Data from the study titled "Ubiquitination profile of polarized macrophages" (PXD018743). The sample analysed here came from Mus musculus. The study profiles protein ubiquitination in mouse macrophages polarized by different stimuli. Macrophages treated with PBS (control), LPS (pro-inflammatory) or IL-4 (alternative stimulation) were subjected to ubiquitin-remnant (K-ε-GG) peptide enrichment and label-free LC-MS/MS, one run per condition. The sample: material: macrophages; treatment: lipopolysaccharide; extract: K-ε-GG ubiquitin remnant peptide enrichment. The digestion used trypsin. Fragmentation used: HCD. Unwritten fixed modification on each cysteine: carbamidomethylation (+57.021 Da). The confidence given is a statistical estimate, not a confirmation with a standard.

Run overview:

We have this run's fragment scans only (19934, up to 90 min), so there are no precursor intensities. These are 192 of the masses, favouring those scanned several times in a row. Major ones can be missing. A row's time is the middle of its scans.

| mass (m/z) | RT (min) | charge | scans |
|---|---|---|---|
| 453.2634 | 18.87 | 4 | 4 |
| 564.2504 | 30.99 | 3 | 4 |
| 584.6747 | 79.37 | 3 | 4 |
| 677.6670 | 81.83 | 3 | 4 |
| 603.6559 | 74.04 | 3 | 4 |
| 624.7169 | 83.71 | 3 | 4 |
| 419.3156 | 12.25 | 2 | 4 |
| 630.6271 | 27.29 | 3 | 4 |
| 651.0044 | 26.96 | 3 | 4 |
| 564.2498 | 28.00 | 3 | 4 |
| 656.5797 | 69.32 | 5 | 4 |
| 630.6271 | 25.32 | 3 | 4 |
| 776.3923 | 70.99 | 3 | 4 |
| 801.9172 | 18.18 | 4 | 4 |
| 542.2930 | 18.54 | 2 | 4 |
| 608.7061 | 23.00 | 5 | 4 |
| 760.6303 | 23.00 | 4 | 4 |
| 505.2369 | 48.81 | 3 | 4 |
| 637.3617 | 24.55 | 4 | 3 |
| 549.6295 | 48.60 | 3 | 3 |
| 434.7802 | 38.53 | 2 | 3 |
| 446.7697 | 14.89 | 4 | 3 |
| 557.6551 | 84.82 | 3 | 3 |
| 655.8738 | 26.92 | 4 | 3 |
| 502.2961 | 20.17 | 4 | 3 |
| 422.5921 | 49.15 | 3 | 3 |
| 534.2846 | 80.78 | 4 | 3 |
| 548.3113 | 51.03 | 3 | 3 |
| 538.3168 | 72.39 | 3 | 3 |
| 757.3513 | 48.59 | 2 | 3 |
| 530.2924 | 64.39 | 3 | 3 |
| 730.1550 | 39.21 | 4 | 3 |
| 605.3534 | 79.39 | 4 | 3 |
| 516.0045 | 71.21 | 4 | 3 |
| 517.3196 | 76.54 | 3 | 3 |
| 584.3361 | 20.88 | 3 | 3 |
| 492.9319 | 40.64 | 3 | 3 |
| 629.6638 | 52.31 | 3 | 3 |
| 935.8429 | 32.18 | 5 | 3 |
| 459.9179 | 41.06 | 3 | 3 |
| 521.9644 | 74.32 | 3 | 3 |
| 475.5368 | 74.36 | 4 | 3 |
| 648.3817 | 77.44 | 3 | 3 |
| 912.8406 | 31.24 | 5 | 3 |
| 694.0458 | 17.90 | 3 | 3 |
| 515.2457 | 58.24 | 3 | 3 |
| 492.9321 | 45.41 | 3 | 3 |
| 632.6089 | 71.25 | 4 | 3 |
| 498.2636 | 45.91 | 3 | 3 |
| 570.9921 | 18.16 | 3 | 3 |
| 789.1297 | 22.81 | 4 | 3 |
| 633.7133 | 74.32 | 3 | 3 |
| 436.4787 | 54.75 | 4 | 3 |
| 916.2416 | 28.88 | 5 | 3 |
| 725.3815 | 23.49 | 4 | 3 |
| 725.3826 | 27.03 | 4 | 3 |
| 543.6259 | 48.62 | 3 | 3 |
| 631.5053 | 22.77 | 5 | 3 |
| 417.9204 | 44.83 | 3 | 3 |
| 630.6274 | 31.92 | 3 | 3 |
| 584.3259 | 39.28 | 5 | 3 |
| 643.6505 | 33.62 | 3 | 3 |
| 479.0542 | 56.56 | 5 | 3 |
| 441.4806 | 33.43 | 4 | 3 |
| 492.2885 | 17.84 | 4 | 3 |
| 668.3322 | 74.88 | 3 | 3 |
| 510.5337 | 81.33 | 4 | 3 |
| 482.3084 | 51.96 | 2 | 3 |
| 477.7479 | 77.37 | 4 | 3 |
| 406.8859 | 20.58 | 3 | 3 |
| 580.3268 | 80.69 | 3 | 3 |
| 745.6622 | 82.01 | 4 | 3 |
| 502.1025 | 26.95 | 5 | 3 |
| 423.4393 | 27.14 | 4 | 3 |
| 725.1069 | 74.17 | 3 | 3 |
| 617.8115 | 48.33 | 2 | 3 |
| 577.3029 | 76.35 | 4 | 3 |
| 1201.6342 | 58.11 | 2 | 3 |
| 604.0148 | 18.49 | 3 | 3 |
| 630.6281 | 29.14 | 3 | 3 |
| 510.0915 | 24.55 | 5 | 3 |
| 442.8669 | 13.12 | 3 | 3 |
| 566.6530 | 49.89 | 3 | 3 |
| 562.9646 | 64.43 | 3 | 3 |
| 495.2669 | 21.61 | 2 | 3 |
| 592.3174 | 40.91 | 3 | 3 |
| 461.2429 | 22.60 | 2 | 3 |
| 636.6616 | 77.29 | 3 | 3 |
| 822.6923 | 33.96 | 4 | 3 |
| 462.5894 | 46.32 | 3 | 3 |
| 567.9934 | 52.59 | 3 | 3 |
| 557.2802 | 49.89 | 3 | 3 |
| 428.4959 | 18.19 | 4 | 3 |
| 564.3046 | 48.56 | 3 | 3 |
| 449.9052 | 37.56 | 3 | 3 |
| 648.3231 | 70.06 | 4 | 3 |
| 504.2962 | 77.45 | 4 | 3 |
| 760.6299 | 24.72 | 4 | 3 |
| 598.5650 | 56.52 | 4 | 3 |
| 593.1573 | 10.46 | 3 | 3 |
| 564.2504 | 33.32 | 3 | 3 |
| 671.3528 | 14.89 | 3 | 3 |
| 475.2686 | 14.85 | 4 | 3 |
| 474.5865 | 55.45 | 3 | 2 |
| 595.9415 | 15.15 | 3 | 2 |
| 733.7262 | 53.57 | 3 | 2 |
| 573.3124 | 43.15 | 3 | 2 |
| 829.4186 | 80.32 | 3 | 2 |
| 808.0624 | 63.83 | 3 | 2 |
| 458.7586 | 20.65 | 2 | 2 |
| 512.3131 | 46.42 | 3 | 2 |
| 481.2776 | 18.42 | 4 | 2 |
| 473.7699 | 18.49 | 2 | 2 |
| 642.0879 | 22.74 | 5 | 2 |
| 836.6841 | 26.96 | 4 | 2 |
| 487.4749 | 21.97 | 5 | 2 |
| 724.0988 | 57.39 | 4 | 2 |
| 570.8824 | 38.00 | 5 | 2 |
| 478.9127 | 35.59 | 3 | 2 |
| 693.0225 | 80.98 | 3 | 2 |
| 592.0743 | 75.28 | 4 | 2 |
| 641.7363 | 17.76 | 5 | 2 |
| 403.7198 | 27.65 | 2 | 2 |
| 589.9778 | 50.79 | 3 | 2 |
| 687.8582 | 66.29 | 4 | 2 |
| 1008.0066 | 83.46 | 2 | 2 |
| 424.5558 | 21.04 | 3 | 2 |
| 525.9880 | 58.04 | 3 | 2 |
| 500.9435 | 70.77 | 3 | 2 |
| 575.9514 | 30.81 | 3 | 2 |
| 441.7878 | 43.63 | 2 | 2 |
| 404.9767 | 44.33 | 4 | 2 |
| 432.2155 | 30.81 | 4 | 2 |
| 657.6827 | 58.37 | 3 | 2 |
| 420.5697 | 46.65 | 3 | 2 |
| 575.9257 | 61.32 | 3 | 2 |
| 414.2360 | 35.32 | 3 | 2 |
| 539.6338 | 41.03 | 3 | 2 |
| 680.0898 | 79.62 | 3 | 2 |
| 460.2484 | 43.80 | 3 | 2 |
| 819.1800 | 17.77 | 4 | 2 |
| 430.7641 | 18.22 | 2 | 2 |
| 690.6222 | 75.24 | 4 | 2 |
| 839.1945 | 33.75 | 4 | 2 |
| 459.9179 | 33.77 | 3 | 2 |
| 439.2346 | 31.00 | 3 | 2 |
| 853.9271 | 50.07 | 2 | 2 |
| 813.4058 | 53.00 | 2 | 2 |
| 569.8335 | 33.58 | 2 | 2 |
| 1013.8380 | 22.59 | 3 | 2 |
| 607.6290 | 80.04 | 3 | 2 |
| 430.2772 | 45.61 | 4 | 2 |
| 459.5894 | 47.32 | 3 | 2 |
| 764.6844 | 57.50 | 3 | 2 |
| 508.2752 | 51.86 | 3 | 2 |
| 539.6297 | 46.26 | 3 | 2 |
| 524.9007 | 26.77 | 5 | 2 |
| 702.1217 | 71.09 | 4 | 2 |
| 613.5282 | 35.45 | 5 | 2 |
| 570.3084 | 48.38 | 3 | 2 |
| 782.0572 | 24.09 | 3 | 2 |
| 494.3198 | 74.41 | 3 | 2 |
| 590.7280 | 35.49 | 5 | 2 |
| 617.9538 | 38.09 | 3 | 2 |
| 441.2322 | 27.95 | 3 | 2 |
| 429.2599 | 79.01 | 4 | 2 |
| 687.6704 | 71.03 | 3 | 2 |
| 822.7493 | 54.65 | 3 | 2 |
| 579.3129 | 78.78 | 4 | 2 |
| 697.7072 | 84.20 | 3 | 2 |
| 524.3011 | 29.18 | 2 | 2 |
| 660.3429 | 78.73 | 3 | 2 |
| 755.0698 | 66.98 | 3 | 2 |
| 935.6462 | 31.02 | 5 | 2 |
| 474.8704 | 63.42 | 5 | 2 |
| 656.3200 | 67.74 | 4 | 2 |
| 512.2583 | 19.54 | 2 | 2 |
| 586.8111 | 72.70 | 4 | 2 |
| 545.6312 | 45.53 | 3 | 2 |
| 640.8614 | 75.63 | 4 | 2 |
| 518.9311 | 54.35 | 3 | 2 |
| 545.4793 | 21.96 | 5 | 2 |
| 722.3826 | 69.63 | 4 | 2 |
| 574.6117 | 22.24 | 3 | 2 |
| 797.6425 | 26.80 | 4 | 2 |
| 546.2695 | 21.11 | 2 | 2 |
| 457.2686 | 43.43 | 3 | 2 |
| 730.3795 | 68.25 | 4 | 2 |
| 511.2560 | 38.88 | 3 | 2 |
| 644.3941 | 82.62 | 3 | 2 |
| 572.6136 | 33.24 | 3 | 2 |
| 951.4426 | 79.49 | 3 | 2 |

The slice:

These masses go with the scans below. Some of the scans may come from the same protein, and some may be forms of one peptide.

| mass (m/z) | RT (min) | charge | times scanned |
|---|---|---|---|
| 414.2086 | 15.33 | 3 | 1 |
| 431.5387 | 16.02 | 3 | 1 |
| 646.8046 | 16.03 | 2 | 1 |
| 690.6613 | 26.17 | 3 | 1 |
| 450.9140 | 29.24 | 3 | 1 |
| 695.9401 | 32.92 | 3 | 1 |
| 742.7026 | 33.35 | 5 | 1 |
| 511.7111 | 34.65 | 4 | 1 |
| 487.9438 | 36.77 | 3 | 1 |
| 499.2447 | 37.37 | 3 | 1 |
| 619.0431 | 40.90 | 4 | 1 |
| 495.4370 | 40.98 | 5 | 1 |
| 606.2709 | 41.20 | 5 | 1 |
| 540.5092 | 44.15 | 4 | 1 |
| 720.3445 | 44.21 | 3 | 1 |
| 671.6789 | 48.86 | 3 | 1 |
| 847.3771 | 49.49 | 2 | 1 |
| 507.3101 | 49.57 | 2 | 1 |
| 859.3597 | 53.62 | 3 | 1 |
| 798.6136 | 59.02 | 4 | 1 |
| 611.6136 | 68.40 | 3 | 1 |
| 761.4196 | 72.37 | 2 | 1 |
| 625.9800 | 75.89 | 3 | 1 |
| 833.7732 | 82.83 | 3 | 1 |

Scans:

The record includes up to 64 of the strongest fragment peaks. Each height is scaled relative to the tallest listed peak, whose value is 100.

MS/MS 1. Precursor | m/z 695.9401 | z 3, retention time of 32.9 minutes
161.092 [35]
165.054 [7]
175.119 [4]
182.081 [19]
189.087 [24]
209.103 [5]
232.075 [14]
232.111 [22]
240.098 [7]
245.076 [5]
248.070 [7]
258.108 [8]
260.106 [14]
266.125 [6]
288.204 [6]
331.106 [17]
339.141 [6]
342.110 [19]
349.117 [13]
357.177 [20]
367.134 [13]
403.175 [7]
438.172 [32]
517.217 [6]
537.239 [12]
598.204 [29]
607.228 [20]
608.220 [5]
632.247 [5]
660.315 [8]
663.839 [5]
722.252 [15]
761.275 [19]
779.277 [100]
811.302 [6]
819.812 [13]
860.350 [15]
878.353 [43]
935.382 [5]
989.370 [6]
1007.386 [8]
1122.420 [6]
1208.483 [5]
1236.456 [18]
Explained peaks: [(779.28, "y7"), (878.35, "y8"), (161.09, "a2"), (189.09, "b2"), (232.11, "int(CV-CO)"), (607.23, "y5"), (182.08, "y1"), (342.11, "y2"), (761.28, "y7-H2O"), (1236.46, "y11"), (331.11, "b3-H2O"), (722.25, "y6"), (260.11, "int(CV)"), (232.08, "int(AC)"), (819.81, "y13++"), (349.12, "b3"), (367.13, "int(GDGH)"), (1007.39, "y9"), (248.07, "int(SC)"), (403.18, "int(CK[GG])"), (811.30, "y13-NH3++"), (517.22, "int(CK[GG]N)"), (989.37, "y9-H2O"), (1122.42, "y10"), (266.13, "int(GHA)"), (608.22, "b5"), (245.08, "int(DE)"), (632.25, "int(CK[GG]ND)"), (209.10, "int(HA)")]
Peptide: TSCVCK[GG]NDEVGDGHACY (confidence 0.99)

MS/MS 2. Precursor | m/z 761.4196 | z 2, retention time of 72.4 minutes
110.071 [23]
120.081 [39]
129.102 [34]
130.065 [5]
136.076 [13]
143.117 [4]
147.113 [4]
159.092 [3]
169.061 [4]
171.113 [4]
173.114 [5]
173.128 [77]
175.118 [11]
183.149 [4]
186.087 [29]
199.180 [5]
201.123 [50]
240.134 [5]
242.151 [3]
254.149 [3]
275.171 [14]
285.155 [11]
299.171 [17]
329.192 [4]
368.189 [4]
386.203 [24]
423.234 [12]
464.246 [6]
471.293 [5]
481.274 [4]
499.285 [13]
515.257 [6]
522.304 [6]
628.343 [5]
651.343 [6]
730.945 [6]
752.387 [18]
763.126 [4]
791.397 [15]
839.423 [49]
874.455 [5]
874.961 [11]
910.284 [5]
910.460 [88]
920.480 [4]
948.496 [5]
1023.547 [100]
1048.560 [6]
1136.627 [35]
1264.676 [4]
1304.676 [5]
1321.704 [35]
Explained peaks: [(1023.55, "y9"), (910.46, "y8"), (173.13, "a2"), (201.12, "b2"), (839.42, "y7"), (120.08, "Imm-F"), (1136.63, "y10"), (1321.70, "y12"), (186.09, "int(GQ)"), (386.20, "b4"), (752.39, "y6"), (299.17, "int(GQI)"), (499.29, "b5"), (423.23, "y3"), (175.12, "y1"), (285.16, "int(VGQ)"), (522.30, "y4"), (651.34, "y5"), (240.13, "b3-H2O"), (1304.68, "y12-NH3"), (471.29, "a5"), (1264.68, "y11"), (368.19, "b4-H2O"), (481.27, "b5-H2O"), (242.15, "int(QI)")]
Peptide: TVGQILASTEVFTR (confidence 0.99)

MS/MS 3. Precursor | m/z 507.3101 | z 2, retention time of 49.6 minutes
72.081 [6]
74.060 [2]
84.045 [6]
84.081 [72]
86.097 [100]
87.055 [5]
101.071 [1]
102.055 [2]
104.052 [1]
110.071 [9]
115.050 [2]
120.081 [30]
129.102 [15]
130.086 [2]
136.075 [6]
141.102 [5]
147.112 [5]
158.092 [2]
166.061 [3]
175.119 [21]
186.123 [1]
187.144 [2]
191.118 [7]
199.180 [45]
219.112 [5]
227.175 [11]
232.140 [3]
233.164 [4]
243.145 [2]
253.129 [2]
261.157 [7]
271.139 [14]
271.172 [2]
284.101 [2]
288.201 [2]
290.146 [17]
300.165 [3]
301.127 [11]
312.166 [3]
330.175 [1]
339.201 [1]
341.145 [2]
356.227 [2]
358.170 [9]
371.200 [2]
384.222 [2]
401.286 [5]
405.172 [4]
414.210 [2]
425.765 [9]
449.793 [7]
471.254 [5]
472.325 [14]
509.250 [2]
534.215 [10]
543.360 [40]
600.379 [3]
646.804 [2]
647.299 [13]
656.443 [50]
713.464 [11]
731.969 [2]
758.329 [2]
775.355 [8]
Explained peaks: [(86.10, "Imm-L/I"), (656.44, "y6"), (199.18, "int(IL-CO)"), (543.36, "y5"), (175.12, "y1"), (472.33, "y4"), (227.18, "int(IL)"), (358.17, "b2"), (449.79, "y7++"), (471.25, "b3"), (401.29, "y3"), (288.20, "y2"), (341.15, "b2-NH3"), (356.23, "int(K[GG]L)"), (158.09, "y1-NH3"), (271.17, "y2-NH3"), (330.18, "a2")]
Peptide: DK[GG]LAAILR (confidence 0.99)

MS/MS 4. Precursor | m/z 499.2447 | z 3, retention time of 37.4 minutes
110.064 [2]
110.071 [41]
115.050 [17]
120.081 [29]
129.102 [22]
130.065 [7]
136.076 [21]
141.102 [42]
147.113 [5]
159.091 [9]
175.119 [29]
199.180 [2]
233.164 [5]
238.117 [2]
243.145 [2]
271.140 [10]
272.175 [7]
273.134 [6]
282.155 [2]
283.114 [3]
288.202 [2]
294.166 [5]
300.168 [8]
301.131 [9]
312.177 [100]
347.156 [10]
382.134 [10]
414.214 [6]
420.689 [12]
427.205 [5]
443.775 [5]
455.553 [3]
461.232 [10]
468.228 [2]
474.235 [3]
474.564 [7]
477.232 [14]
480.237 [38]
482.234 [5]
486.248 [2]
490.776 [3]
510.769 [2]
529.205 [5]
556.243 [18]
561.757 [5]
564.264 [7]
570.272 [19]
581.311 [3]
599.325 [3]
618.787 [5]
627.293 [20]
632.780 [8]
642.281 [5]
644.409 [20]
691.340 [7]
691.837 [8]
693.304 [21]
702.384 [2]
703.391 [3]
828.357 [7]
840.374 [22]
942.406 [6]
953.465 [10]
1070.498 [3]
Explained peaks: [(312.18, "y2"), (110.07, "Imm-H"), (175.12, "y1"), (120.08, "Imm-F"), (840.37, "y6"), (693.30, "y5"), (627.29, "y9++"), (570.27, "y8++"), (556.24, "y4"), (477.23, "y7++"), (420.69, "y6++"), (382.13, "int(HED)"), (953.47, "y7"), (347.16, "y5++"), (301.13, "int(NW)"), (159.09, "Imm-W"), (300.17, "int(WL)"), (272.18, "int(WL-CO)"), (273.13, "int(NW-CO)"), (414.21, "int(NWL)"), (294.17, "y2-H2O"), (529.21, "int(FHED)"), (561.76, "y8-NH3++"), (427.21, "y3"), (468.23, "y7-H2O++")]
Peptide: K[GG]NWLFHEDHR (confidence 0.99)

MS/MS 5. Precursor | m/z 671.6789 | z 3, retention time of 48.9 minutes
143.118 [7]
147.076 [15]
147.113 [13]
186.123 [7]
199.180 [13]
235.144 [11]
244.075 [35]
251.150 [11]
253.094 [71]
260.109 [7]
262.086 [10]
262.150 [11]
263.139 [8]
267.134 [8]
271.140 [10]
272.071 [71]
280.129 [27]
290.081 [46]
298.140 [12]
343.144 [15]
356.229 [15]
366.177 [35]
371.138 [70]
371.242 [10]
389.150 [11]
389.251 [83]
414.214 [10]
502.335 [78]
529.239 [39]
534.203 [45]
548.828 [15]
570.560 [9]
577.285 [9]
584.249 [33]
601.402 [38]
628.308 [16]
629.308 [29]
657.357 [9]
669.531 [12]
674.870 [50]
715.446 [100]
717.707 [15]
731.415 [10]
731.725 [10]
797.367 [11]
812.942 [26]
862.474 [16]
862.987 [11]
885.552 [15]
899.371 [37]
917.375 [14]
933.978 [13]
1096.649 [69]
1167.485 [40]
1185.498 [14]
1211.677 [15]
Explained peaks: [(715.45, "y5"), (389.25, "y2"), (502.34, "y3"), (272.07, "b2-H2O"), (253.09, "int(HD)"), (371.14, "b3-H2O"), (1096.65, "y9"), (674.87, "y11++"), (290.08, "b2"), (534.20, "b4-H2O"), (1167.49, "b10-H2O"), (529.24, "int(YIHD)"), (601.40, "y4"), (899.37, "b7-H2O"), (366.18, "int(IHD)"), (584.25, "b10-H2O++"), (812.94, "y13++"), (862.47, "y14++"), (1211.68, "y10"), (885.55, "y7"), (548.83, "y9++"), (356.23, "int(LK[GG])"), (917.38, "b7"), (1185.50, "b10"), (147.11, "y1"), (389.15, "b3"), (251.15, "int(IH)"), (235.14, "int(VY-CO)"), (371.24, "y2-H2O"), (414.21, "int(YIH)"), (731.42, "y12++"), (262.09, "a2"), (263.14, "int(VY)")]
Peptide: ECVYIHDPNGLNVLK[GG]K (confidence 0.99)

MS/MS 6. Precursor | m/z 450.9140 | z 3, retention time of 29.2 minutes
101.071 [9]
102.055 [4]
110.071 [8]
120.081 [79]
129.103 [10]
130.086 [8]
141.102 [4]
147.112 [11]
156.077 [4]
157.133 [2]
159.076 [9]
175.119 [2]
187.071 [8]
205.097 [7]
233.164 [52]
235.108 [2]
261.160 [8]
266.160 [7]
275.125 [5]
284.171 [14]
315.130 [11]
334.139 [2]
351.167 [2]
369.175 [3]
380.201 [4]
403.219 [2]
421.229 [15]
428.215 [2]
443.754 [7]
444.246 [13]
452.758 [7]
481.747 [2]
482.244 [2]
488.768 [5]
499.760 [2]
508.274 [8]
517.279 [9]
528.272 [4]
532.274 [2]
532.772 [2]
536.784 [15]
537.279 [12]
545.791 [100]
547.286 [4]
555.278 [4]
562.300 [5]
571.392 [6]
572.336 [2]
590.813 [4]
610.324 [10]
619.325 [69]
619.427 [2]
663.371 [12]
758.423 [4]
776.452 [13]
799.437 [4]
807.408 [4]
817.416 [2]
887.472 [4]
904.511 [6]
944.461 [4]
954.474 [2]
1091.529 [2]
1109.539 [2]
Explained peaks: [(545.79, "y8++"), (120.08, "Imm-F"), (619.33, "y9++"), (233.16, "a2"), (536.78, "y8-H2O++"), (421.23, "y3"), (284.17, "y2"), (444.25, "y6-NH3++"), (776.45, "y5"), (537.28, "y8-NH3++"), (663.37, "y4"), (147.11, "y1"), (315.13, "int(GEQ)"), (129.10, "y1-H2O"), (610.32, "y9-H2O++"), (517.28, "y7++"), (159.08, "int(GE-CO)"), (101.07, "Imm-Q"), (261.16, "b2"), (508.27, "y7-H2O++"), (110.07, "Imm-H"), (187.07, "int(GE)"), (130.09, "y1-NH3"), (205.10, "int(FG)"), (452.76, "y6++"), (266.16, "y2-H2O"), (904.51, "y6"), (275.13, "int(HH)"), (380.20, "int(K[GG]H)"), (102.06, "Imm-E"), (403.22, "y3-H2O"), (334.14, "int(FGE)"), (428.22, "int(GEQL)")]
Peptide: LFGEQLK[GG]HHK (confidence 0.99)

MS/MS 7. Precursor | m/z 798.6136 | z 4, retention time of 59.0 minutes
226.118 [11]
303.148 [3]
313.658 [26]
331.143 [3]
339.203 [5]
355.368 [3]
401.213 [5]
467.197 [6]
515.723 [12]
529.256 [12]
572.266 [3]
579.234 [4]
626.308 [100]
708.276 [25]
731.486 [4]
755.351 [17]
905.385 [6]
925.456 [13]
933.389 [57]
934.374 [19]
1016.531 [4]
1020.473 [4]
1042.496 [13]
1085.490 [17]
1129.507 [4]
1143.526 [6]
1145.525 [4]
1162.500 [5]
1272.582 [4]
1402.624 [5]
Explained peaks: [(626.31, "y5"), (933.39, "b7"), (313.66, "y5++"), (708.28, "b5"), (1085.49, "y9"), (755.35, "y6"), (925.46, "y8"), (529.26, "y4"), (515.72, "b8++"), (226.12, "int(PQ)"), (1143.53, "b9"), (467.20, "b7++"), (339.20, "int(QPL)"), (1402.62, "b11"), (579.23, "b4"), (331.14, "int(ICG)"), (572.27, "b9++")]
Peptide: CDRFEPQPLQMK[GG]TCSICGLEPPCPR at M+1 (confidence 0.90)

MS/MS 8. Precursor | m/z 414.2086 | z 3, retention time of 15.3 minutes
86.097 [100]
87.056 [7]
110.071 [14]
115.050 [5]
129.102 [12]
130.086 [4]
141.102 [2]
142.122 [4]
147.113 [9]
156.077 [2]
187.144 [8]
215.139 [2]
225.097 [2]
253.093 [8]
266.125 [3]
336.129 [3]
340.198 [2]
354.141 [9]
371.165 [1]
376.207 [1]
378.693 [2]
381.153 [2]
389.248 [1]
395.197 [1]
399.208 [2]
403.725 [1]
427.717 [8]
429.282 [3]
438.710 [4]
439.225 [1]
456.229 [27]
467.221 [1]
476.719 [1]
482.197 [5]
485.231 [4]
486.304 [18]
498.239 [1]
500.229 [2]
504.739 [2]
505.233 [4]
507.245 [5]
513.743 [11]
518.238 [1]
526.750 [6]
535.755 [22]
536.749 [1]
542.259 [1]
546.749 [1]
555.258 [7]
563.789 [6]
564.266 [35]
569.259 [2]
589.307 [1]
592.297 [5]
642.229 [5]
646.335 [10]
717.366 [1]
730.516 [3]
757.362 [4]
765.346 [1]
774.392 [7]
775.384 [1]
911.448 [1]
Explained peaks: [(86.10, "Imm-L/I"), (564.27, "y8++"), (456.23, "y6++"), (486.30, "y3"), (110.07, "Imm-H"), (129.10, "y1-H2O"), (513.74, "y7++"), (646.34, "y4"), (354.14, "int(TDH)"), (147.11, "y1"), (187.14, "a2"), (253.09, "int(DH)"), (774.39, "y5"), (555.26, "y8-H2O++"), (482.20, "int(TDHQ)"), (757.36, "y5-NH3"), (505.23, "y7-NH3++"), (130.09, "y1-NH3"), (336.13, "int(TDH-H2O)"), (266.13, "int(HQ)"), (215.14, "b2"), (381.15, "int(DHQ)"), (340.20, "int(PK[GG])"), (225.10, "int(DH-CO)"), (504.74, "y7-H2O++"), (500.23, "int(CPK[GG])"), (389.25, "y2"), (911.45, "y6"), (467.22, "b4")]
Peptide: ITDHQCPK[GG]K (confidence 0.99)

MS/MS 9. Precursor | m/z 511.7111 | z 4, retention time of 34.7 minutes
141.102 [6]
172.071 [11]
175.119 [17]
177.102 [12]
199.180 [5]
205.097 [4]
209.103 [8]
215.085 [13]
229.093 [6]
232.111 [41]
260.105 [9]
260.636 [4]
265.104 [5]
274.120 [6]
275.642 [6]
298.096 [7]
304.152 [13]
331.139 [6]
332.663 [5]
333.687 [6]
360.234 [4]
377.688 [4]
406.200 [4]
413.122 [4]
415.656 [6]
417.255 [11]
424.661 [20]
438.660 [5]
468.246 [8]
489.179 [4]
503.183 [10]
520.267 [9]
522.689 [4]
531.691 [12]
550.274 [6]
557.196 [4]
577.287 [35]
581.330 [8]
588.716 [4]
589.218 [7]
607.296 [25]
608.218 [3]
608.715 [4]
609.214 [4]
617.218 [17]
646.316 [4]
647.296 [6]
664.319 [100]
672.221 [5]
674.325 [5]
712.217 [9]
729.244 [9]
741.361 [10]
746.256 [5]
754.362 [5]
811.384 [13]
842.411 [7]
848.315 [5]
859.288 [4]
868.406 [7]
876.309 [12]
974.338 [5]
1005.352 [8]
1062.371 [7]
Explained peaks: [(664.32, "y4"), (232.11, "a2"), (577.29, "y3"), (175.12, "y1"), (617.22, "b11++"), (811.38, "y5"), (531.69, "b9++"), (876.31, "b7"), (177.10, "int(GF-CO)"), (172.07, "int(GN)"), (417.26, "y2"), (503.18, "b8++"), (729.24, "b6"), (260.11, "b2"), (1005.35, "b8"), (1062.37, "b9"), (868.41, "y6"), (298.10, "int(CH)"), (647.30, "y4-NH3"), (229.09, "int(GNG)"), (848.32, "a7"), (332.66, "y4++"), (438.66, "b7++"), (672.22, "b5"), (406.20, "y5++"), (413.12, "int(CHD)"), (522.69, "b9-H2O++"), (588.72, "b10++"), (557.20, "b4"), (609.21, "b11-NH3++ isotope"), (205.10, "int(GF)"), (608.72, "b11-NH3++"), (646.32, "y4-H2O"), (608.22, "b11-H2O++")]
Peptide: CVCHDGFEGNGFSCK[GG]R (confidence 0.99)

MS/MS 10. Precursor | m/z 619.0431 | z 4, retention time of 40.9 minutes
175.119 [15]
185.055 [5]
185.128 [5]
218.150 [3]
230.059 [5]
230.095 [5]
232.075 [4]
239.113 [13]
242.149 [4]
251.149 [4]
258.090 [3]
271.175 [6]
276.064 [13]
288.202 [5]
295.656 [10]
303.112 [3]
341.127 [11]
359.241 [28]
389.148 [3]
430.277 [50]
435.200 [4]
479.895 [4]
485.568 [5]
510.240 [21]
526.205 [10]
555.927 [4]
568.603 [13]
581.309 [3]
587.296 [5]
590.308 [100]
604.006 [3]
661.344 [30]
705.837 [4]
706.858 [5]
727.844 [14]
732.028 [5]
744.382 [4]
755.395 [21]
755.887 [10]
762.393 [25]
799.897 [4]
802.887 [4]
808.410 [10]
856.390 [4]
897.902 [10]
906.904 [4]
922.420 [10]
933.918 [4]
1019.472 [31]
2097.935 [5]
Explained peaks: [(590.31, "y5"), (430.28, "y4"), (1019.47, "y9"), (661.34, "y6"), (359.24, "y3"), (762.39, "y7"), (510.24, "y9++"), (175.12, "y1"), (727.84, "b11++"), (276.06, "b2"), (239.11, "int(HT)"), (295.66, "y5++"), (897.90, "b14-H2O++"), (922.42, "y8"), (526.21, "b4"), (271.18, "y2-NH3"), (185.13, "int(AI)"), (230.10, "int(PC-CO)"), (485.57, "b11+++"), (288.20, "y2"), (435.20, "b6++"), (744.38, "y7-H2O"), (856.39, "b13++"), (802.89, "y14++"), (232.08, "int(AC)"), (933.92, "b15-NH3++"), (251.15, "int(IH)"), (906.90, "b14++"), (303.11, "int(ACA)"), (258.09, "int(PC)"), (389.15, "b3")]
Peptide: CDIHTK[GG]FVTHTPCTACAAIR (confidence 0.99)

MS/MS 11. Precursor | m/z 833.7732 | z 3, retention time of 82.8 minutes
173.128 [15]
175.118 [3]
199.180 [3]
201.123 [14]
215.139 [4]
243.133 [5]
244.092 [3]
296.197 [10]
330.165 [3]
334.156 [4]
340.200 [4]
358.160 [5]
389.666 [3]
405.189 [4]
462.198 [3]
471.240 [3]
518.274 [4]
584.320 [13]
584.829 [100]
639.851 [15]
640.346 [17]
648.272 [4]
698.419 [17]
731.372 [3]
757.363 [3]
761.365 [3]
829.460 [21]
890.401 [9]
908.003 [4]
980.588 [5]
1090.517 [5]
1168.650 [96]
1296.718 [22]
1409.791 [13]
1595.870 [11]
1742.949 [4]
Explained peaks: [(584.83, "y9++"), (1168.65, "y9"), (1296.72, "y10"), (829.46, "y7"), (640.35, "y10-NH3++"), (698.42, "y6"), (173.13, "a2"), (639.85, "y10-H2O++"), (201.12, "b2"), (1409.79, "y11"), (584.32, "int(PK[GG]ML)"), (1595.87, "y12"), (296.20, "b3-H2O"), (243.13, "int(LE)"), (1090.52, "b9"), (358.16, "int(LED)"), (518.27, "int(AFWL)"), (215.14, "int(LE-CO)"), (334.16, "int(FW)"), (1742.95, "y13"), (405.19, "int(AFW)"), (340.20, "int(PK[GG])"), (471.24, "int(PK[GG]M)"), (175.12, "y1"), (462.20, "int(DQAF)"), (244.09, "int(DQ)"), (330.17, "int(SLE)")]
Peptide: LSLEDQAFWLQPK[GG]MLPELAR (confidence 0.90)

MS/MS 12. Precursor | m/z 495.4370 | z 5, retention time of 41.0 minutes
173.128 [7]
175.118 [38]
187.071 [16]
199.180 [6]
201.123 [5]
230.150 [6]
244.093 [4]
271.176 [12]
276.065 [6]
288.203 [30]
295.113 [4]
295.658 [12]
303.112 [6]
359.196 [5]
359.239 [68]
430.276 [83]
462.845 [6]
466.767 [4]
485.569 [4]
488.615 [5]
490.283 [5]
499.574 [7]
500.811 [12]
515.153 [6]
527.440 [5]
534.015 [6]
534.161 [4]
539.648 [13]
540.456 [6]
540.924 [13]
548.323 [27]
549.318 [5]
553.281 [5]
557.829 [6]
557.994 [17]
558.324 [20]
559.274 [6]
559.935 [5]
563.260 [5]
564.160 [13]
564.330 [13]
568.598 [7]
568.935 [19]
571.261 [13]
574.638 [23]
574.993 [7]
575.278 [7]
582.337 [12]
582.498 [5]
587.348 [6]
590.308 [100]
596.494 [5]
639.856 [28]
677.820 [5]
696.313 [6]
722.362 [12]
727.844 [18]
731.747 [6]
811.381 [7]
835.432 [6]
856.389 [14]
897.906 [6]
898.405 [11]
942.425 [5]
Same neutral mass as scan 10, at another charge and at about the same time. Shared peaks include scan 10's b11+++, b13++, y1, y2, y3, y4, y5 and y5++.
Explained peaks: [(590.31, "y5"), (430.28, "y4"), (359.24, "y3"), (175.12, "y1"), (288.20, "y2"), (727.84, "b11++"), (856.39, "b13++"), (571.26, "b13+++"), (271.18, "y2-NH3"), (295.66, "y5++"), (898.41, "b14-NH3++"), (173.13, "int(VT-CO)"), (276.07, "b2"), (897.91, "b14-H2O++"), (303.11, "int(ACA)"), (201.12, "int(VT)"), (942.43, "b15++"), (485.57, "b11+++")]
Peptide: CDIHTK[GG]FVTHTPCTACAAIR (confidence 0.90)

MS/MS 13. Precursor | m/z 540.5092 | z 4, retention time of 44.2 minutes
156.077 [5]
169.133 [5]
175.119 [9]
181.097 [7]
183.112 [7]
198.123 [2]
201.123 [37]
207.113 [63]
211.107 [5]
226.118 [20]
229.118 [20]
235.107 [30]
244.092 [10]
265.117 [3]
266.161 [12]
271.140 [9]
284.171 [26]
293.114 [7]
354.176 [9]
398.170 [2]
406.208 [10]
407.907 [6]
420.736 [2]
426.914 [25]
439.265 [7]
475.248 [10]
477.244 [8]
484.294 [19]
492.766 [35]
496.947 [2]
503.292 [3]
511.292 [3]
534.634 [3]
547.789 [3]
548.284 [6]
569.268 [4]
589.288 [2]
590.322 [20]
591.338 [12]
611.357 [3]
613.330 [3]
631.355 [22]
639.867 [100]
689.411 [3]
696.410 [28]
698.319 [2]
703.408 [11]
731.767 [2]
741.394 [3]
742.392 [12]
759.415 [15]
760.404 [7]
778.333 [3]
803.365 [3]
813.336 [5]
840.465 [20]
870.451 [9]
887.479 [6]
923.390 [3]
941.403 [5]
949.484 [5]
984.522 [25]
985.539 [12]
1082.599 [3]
Explained peaks: [(207.11, "a2"), (492.77, "y8++"), (235.11, "b2"), (284.17, "y2"), (984.52, "y8"), (631.36, "y5"), (759.42, "y6"), (266.16, "y2-H2O"), (742.39, "y6-NH3"), (870.45, "y7-NH3"), (354.18, "int(QPQ)"), (477.24, "int(AYK[GG])"), (548.28, "y9-NH3++"), (887.48, "y7"), (569.27, "int(YK[GG]Y)"), (547.79, "y9-H2O++"), (803.37, "b5"), (398.17, "b3")]
Peptide: YAYK[GG]YEDQPQQFSIHK (confidence 0.99)

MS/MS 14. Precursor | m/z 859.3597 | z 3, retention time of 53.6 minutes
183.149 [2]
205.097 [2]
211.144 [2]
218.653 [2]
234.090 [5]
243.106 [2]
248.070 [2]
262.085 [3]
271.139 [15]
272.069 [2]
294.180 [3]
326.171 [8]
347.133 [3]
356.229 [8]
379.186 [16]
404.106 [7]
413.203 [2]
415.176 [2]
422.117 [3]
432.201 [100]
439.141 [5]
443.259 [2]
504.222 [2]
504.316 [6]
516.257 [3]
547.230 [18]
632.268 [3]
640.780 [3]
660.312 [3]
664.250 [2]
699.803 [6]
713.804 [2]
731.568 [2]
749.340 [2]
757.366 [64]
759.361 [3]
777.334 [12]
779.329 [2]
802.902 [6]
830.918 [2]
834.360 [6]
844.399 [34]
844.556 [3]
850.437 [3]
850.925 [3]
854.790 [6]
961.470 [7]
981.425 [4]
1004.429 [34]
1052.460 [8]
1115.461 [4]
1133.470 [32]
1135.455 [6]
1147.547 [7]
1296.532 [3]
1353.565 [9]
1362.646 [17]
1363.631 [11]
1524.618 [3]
Explained peaks: [(432.20, "y3"), (757.37, "y6"), (1004.43, "y8"), (844.40, "y7"), (1133.47, "y9"), (547.23, "y4"), (379.19, "y6++"), (777.33, "b5"), (1353.57, "y11"), (326.17, "int(PID)"), (356.23, "int(K[GG]L)"), (1052.46, "b8"), (404.11, "b3-H2O"), (834.36, "b6"), (234.09, "a2"), (1115.46, "y9-H2O"), (981.43, "b7"), (660.31, "y5"), (1524.62, "y13"), (262.09, "b2"), (1296.53, "y10"), (516.26, "int(CK[GG]L)"), (422.12, "b3"), (632.27, "b11-NH3++"), (640.78, "b11++"), (183.15, "int(PI-CO)"), (248.07, "int(CS)"), (664.25, "b4"), (415.18, "y3-NH3"), (749.34, "a5"), (713.80, "b12-NH3++"), (211.14, "int(PI)"), (205.10, "int(GF)"), (413.20, "int(SPID)"), (504.22, "int(TCK[GG])")]
Peptide: CTCK[GG]LGFAGNGYECSPIDPCR (confidence 0.90)

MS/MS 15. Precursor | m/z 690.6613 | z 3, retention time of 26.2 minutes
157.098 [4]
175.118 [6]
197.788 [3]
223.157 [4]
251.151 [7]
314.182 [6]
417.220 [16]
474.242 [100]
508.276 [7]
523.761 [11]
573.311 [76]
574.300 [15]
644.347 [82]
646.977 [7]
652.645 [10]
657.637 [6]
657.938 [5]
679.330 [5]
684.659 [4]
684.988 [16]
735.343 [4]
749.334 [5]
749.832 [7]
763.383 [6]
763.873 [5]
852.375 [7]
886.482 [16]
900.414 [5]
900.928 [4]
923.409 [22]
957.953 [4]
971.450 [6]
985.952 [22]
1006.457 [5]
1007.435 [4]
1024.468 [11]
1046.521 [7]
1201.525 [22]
Explained peaks: [(474.24, "y5"), (644.35, "y7"), (573.31, "y6"), (985.95, "y19++"), (923.41, "b10"), (684.99, "prec-NH3+++"), (417.22, "y4"), (886.48, "y8"), (1024.47, "b11"), (523.76, "y9++"), (852.38, "b9"), (1046.52, "y9"), (749.83, "b14++ isotope"), (763.38, "y14++"), (314.18, "int(K[GG]A)"), (175.12, "y1"), (657.64, "y19+++"), (1006.46, "b11-H2O"), (749.33, "b14++"), (900.41, "y17++"), (684.66, "prec-H2O+++"), (1007.44, "b11-NH3"), (157.10, "b2")]
Peptide: VGNGGCHGLATCK[GG]AVGGGQR (confidence 0.99)

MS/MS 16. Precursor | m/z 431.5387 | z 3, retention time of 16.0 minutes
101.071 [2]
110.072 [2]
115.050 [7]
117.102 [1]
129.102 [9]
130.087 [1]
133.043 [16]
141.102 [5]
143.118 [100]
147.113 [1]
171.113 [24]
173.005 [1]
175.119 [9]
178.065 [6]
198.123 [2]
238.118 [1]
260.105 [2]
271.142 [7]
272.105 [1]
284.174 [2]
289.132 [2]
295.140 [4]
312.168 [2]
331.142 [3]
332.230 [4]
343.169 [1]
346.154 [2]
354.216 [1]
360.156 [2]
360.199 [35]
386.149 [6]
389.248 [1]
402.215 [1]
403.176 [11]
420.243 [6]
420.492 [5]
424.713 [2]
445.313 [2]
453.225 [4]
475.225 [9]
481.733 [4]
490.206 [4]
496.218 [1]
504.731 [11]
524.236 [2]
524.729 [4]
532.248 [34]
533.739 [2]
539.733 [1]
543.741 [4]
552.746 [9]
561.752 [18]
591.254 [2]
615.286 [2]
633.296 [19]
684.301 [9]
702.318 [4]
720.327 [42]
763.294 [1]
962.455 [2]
Explained peaks: [(143.12, "a2"), (720.33, "y7"), (360.20, "y3"), (532.25, "y5"), (171.11, "b2"), (633.30, "y6"), (561.75, "y9++"), (133.04, "Imm-C(cam)"), (403.18, "int(CK[GG])"), (475.23, "y4"), (175.12, "y1"), (552.75, "y9-H2O++"), (490.21, "int(CK[GG]S)"), (481.73, "y8++"), (702.32, "y7-H2O"), (331.14, "b3"), (101.07, "Imm-Q"), (962.46, "y8"), (591.25, "int(CK[GG]ST)"), (615.29, "y6-H2O"), (260.11, "int(VC)"), (343.17, "y3-NH3"), (238.12, "y4++")]
Peptide: AVCK[GG]STGDGQR (confidence 0.99)

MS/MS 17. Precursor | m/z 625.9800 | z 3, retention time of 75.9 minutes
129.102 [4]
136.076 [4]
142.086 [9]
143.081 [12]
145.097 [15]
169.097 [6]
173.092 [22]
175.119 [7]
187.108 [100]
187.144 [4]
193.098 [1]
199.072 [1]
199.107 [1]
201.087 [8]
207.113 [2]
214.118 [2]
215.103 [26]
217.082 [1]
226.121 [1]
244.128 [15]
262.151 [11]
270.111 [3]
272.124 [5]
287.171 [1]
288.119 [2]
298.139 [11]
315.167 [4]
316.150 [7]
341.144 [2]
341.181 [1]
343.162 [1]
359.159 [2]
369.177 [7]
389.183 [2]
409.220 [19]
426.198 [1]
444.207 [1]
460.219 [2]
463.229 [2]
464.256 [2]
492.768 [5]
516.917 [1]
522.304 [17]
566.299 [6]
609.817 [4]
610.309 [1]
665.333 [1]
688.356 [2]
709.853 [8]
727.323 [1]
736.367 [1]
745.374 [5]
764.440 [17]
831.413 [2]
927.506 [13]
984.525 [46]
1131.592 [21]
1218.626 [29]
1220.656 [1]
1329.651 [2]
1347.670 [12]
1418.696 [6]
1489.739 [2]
Explained peaks: [(187.11, "a2"), (984.53, "y7"), (1218.63, "y9"), (215.10, "b2"), (173.09, "int(TA)"), (1131.59, "y8"), (409.22, "y3"), (764.44, "y5"), (522.30, "y4"), (244.13, "int(TAA)"), (145.10, "int(TA-CO)"), (927.51, "y6"), (1347.67, "y10"), (143.08, "int(AA)"), (298.14, "b3-H2O"), (262.15, "y2"), (201.09, "int(AE)"), (709.85, "y11++"), (175.12, "y1"), (369.18, "b4-H2O"), (316.15, "b3"), (1418.70, "y11"), (566.30, "y8++"), (492.77, "y7++"), (272.12, "int(AAE)"), (745.37, "y12++"), (136.08, "Imm-Y"), (609.82, "y9++"), (315.17, "int(TAAA)"), (270.11, "int(AES-H2O)"), (831.41, "y14++"), (359.16, "int(AAES)"), (464.26, "y6++"), (214.12, "int(AAA)"), (288.12, "int(AES)"), (463.23, "int(GYK[GG])"), (1329.65, "y10-H2O"), (1489.74, "y12"), (727.32, "b8-H2O"), (736.37, "y12-H2O++"), (343.16, "int(AAAE)"), (665.33, "y10-H2O++"), (217.08, "int(ES)"), (199.07, "int(ES-H2O)"), (226.12, "int(TAA-H2O)")]
Peptide: N[Deamidated]VTAAAESFGYK[GG]IFSR (confidence 0.90)

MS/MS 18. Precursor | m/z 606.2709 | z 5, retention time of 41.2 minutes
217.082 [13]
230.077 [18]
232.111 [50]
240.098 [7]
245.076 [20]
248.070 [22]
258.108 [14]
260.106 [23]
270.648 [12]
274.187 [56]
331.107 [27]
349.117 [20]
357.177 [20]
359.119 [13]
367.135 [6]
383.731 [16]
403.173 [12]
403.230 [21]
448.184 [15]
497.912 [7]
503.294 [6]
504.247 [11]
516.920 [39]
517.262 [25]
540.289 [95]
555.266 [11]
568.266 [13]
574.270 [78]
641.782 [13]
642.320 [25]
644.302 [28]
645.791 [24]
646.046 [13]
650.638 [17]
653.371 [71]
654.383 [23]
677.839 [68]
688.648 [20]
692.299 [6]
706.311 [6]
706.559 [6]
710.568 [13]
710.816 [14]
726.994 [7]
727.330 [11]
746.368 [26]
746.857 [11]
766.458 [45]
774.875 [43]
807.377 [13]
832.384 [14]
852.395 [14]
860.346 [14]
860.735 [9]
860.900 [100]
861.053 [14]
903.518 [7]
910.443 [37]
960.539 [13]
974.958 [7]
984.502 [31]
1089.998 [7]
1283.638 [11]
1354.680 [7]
Explained peaks: [(860.90, "y15++"), (540.29, "y4"), (574.27, "y15+++"), (653.37, "y5"), (677.84, "y11++"), (274.19, "y2"), (232.11, "int(CV-CO)"), (766.46, "y6"), (774.88, "y13++"), (516.92, "y13+++"), (910.44, "y16++"), (331.11, "b3-H2O"), (746.37, "y12++"), (642.32, "y10++"), (260.11, "int(CV)"), (248.07, "int(SC)"), (403.23, "y3"), (349.12, "b3"), (245.08, "int(DE)"), (688.65, "y18+++"), (230.08, "int(ND)"), (383.73, "y6++"), (448.18, "b4"), (832.38, "y14++"), (852.40, "y15-NH3++"), (217.08, "int(DE-CO)"), (359.12, "int(NDE)"), (807.38, "y20+++"), (960.54, "y8"), (403.17, "int(CK[GG])"), (270.65, "y4++"), (555.27, "y14+++"), (1283.64, "y10"), (903.52, "y7"), (974.96, "y17++"), (1354.68, "y11"), (497.91, "y12+++"), (367.14, "int(GDGH)")]
Peptide: TSCVCK[GG]NDEVGDGHACYGHLLHEVR (confidence 0.99)

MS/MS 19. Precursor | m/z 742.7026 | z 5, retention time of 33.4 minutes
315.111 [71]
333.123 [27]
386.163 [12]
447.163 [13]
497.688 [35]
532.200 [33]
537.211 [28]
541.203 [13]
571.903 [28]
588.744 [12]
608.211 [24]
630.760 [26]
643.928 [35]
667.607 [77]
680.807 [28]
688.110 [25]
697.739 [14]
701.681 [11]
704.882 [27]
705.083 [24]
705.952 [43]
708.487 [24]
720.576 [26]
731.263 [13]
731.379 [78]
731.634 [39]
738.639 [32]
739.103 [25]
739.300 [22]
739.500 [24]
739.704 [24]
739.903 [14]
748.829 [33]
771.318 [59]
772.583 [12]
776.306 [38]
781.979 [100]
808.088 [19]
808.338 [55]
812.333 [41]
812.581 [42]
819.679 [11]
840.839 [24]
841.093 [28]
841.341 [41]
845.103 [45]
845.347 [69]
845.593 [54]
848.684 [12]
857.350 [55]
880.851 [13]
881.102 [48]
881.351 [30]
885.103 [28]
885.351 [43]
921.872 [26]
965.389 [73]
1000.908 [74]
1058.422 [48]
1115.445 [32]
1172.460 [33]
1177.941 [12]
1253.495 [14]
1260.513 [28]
Explained peaks: [(781.98, "y19+++"), (667.61, "y16+++"), (1000.91, "y16++"), (965.39, "y15++"), (315.11, "b3-H2O"), (771.32, "y6"), (857.35, "y13++"), (1058.42, "y17++"), (705.95, "y17+++"), (643.93, "y15+++"), (1172.46, "y19++"), (748.83, "y11++"), (1115.45, "y18++"), (1260.51, "y9"), (537.21, "y4"), (571.90, "y13+++"), (333.12, "b3"), (921.87, "y14++"), (630.76, "y9++"), (739.10, "prec-H2O^5"), (608.21, "int(CMCR)"), (739.50, "prec-NH3^5 isotope"), (739.70, "prec-NH3^5 2nd isotope"), (739.30, "prec-NH3^5"), (1253.50, "b11"), (739.90, "prec-NH3^5 3rd isotope"), (848.68, "y21+++"), (386.16, "y6++"), (819.68, "y20+++")]
Peptide: ATCMCRPGMTSINNN[Deamidated]ASEGCHVSCK[GG]PHSCDR (confidence 0.75) or ATCMCRPGMTSINN[Deamidated]NASEGCHVSCK[GG]PHSCDR (confidence 0.10)

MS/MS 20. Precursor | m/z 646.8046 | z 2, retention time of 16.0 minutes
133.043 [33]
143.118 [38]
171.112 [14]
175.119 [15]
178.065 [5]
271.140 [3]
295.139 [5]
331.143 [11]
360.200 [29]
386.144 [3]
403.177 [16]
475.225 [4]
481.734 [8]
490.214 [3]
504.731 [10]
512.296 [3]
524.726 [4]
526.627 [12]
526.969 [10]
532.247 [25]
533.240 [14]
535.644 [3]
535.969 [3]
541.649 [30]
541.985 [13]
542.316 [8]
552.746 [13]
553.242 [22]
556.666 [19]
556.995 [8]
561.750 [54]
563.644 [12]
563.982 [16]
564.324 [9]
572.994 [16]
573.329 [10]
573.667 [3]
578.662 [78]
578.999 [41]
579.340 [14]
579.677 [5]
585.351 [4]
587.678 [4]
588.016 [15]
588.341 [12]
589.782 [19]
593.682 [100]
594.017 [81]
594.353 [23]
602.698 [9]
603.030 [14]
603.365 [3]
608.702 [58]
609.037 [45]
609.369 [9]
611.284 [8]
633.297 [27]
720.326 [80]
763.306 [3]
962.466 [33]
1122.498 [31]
Same neutral mass as scan 16, in a different charge state and at about the same time. Recurring here: scan 16's y3, y4, y5, y6, y7, y8, y8++ and y9++.
Explained peaks: [(720.33, "y7"), (561.75, "y9++"), (143.12, "a2"), (133.04, "Imm-C(cam)"), (962.47, "y8"), (1122.50, "y9"), (360.20, "y3"), (633.30, "y6"), (532.25, "y5"), (553.24, "y9-NH3++"), (175.12, "y1"), (171.11, "b2"), (552.75, "y9-H2O++"), (331.14, "b3"), (611.28, "y10++"), (481.73, "y8++"), (475.23, "y4")]
Peptide: AVCK[GG]STGDGQR (confidence 0.99)

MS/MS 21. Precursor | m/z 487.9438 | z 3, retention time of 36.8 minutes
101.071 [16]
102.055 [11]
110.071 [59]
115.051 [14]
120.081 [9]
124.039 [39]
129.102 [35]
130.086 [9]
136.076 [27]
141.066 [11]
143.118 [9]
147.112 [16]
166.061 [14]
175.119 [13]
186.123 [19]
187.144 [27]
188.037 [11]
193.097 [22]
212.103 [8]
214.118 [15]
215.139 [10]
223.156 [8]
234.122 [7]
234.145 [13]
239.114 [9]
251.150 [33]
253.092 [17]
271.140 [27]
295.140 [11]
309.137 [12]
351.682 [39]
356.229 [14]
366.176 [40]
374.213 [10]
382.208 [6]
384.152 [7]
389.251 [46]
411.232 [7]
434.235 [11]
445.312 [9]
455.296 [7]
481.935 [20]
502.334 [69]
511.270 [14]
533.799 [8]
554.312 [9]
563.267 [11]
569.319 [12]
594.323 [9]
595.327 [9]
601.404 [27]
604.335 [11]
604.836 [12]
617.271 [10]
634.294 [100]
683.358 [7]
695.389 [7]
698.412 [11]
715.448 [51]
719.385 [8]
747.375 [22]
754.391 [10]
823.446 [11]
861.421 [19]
Compared with scan 5, this peptide measures about 551.21 Da lighter. Shared peaks include scan 5's y1, y2, y3, y4 and y5. Shifted by that mass: scan 5's b7 to 366.18 (b3 here), b10 to 634.29 (b6 here).
Explained peaks: [(634.29, "b6"), (502.33, "y3"), (110.07, "Imm-H"), (715.45, "y5"), (389.25, "y2"), (366.18, "b3"), (129.10, "y1-H2O"), (251.15, "b2"), (601.40, "y4"), (747.38, "b7"), (481.94, "prec-H2O+++"), (861.42, "b8"), (186.12, "int(NV-CO)"), (253.09, "int(HD)"), (147.11, "y1"), (214.12, "int(NV)"), (356.23, "int(LK[GG])"), (309.14, "b6-NH3++"), (617.27, "b6-NH3"), (130.09, "y1-NH3"), (719.39, "a7"), (212.10, "int(PN)"), (223.16, "a2"), (455.30, "int(VLK[GG])"), (384.15, "int(DPNG)"), (382.21, "int(PNGL)")]
Peptide: IHDPNGLNVLK[GG]K (confidence 0.99)

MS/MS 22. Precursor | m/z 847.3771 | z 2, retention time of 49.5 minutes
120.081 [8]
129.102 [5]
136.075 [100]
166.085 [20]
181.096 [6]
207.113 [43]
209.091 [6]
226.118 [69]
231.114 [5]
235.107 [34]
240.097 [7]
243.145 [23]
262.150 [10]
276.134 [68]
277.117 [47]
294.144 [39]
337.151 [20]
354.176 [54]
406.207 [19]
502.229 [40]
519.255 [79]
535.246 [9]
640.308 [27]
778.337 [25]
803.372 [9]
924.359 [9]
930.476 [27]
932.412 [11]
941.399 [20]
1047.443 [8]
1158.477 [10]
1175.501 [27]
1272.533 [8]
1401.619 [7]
Compared with scan 13, this peptide measures about 465.27 Da lighter. The peaks in common include that scan's b2 and b5. Shifted by that mass: that scan's y5 to 166.09 (y1 here), y6 to 294.14 (y2 here), y8 to 519.26 (y4 here).
Explained peaks: [(136.08, "Imm-Y"), (519.26, "y4"), (226.12, "int(QP)"), (276.13, "y2-H2O"), (354.18, "int(QPQ)"), (277.12, "y2-NH3"), (207.11, "a2"), (502.23, "y4-NH3"), (294.14, "y2"), (235.11, "b2"), (640.31, "b4"), (1175.50, "b8"), (166.09, "y1"), (406.21, "int(YK[GG])"), (932.41, "b6"), (1158.48, "b8-NH3"), (535.25, "int(K[GG]YE)"), (803.37, "b5"), (1047.44, "b7"), (120.08, "Imm-F")]
Peptide: YAYK[GG]YEDQPQQF (confidence 0.99)

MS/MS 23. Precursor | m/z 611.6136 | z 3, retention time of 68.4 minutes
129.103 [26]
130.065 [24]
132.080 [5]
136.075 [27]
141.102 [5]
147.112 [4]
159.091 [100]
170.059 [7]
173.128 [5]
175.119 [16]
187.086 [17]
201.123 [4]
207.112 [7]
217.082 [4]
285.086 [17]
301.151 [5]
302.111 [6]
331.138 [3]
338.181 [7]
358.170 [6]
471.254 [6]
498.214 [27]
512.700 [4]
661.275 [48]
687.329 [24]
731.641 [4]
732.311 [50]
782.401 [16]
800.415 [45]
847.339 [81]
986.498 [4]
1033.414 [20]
Explained peaks: [(159.09, "Imm-W"), (847.34, "y6"), (732.31, "y5"), (661.28, "y4"), (800.42, "b6"), (136.08, "Imm-Y"), (498.21, "y3"), (687.33, "b5"), (1033.41, "y7"), (175.12, "y1"), (782.40, "b6-H2O"), (338.18, "y2"), (358.17, "b2"), (471.25, "b3"), (302.11, "int(WD)"), (173.13, "int(LS-CO)"), (217.08, "int(SE)"), (201.12, "int(LS)"), (986.50, "b7"), (331.14, "y4++")]
Peptide: K[GG]N[Deamidated]LSELWDAYCYR (confidence 0.90)

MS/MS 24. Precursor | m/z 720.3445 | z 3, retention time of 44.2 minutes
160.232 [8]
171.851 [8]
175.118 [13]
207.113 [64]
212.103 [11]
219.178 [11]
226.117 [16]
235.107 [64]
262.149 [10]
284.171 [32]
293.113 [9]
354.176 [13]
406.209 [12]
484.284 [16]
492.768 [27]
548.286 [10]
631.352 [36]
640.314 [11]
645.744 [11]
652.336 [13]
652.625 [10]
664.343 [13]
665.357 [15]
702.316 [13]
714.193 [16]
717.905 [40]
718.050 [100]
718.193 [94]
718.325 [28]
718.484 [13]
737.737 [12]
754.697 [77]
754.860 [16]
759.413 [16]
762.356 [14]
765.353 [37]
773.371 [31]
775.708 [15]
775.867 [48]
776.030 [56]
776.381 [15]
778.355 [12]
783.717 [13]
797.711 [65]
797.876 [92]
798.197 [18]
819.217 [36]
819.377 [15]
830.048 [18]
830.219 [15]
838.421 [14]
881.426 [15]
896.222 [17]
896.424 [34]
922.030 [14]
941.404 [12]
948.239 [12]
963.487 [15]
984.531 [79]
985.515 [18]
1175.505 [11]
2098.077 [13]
Same neutral mass as scan 13, at another charge and at about the same time. Shared peaks include scan 13's b2, y2, y5, y6, y8 and y8++.
Explained peaks: [(984.53, "y8"), (207.11, "a2"), (235.11, "b2"), (631.35, "y5"), (284.17, "y2"), (492.77, "y8++"), (484.28, "y4"), (759.41, "y6"), (881.43, "y13++"), (354.18, "int(QPQ)"), (1175.51, "b8"), (640.31, "b4"), (548.29, "y9-NH3++")]
Peptide: YAYK[GG]YEDQPQQFSIHK (confidence 0.99)

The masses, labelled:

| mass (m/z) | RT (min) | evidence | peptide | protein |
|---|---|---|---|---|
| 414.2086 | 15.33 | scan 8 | ITDHQCPK[GG]K | Stab1 |
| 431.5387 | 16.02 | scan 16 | AVCK[GG]STGDGQR | Stab1 |
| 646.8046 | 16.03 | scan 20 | AVCK[GG]STGDGQR | Stab1 |
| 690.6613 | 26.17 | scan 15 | VGNGGCHGLATCK[GG]AVGGGQR | Stab1 |
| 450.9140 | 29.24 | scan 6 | LFGEQLK[GG]HHK | Stab1 |
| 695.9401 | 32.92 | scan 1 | TSCVCK[GG]NDEVGDGHACY | Stab1 |
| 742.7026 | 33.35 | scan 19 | ATCMCRPGMTSINNN[Deamidated]ASEGCHVSCK[GG]PHSCDR (uncertain) | Stab1 |
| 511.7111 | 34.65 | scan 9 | CVCHDGFEGNGFSCK[GG]R | Stab1 |
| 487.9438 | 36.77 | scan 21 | IHDPNGLNVLK[GG]K | Stab1 |
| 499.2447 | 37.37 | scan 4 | K[GG]NWLFHEDHR | Stab1 |
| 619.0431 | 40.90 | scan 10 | CDIHTK[GG]FVTHTPCTACAAIR | Stab1 |
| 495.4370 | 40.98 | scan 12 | CDIHTK[GG]FVTHTPCTACAAIR | Stab1 |
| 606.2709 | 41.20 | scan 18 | TSCVCK[GG]NDEVGDGHACYGHLLHEVR | Stab1 |
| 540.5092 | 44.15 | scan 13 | YAYK[GG]YEDQPQQFSIHK | Stab1 |
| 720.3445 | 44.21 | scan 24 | YAYK[GG]YEDQPQQFSIHK | Stab1 |
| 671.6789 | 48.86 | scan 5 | ECVYIHDPNGLNVLK[GG]K | Stab1 |
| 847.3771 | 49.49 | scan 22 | YAYK[GG]YEDQPQQF | Stab1 |
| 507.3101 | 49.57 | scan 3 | DK[GG]LAAILR | Stab1 |
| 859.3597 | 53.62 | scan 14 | CTCK[GG]LGFAGNGYECSPIDPCR | Stab1 |
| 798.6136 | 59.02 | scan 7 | CDRFEPQPLQMK[GG]TCSICGLEPPCPR at M+1 | Stab1 |
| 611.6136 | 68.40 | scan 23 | K[GG]N[Deamidated]LSELWDAYCYR | Stab1 |
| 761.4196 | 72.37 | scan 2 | TVGQILASTEVFTR | Stab1 |
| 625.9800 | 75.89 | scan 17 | N[Deamidated]VTAAAESFGYK[GG]IFSR | Stab1 |
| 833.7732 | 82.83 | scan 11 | LSLEDQAFWLQPK[GG]MLPELAR | Stab1 |

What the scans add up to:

- Scans 1, 2, 3, 4, 5, 6, 7, 8, 9, 10, 11, 12, 13, 14, 15, 16, 17, 18, 19, 20, 21, 22, 23 and 24: 21 peptides of Stabilin-1 (Stab1, Q8R4Y4). These scans cover residues 33-52, 299-329, 341-365, 463-478, 509-522, 691-706, 847-862, 933-973, 1035-1054, 1144-1153, 1416-1424, 1556-1566, 1728-1743, 1780-1797, 1874-1898 and 2289-2301 of its 2571 residues.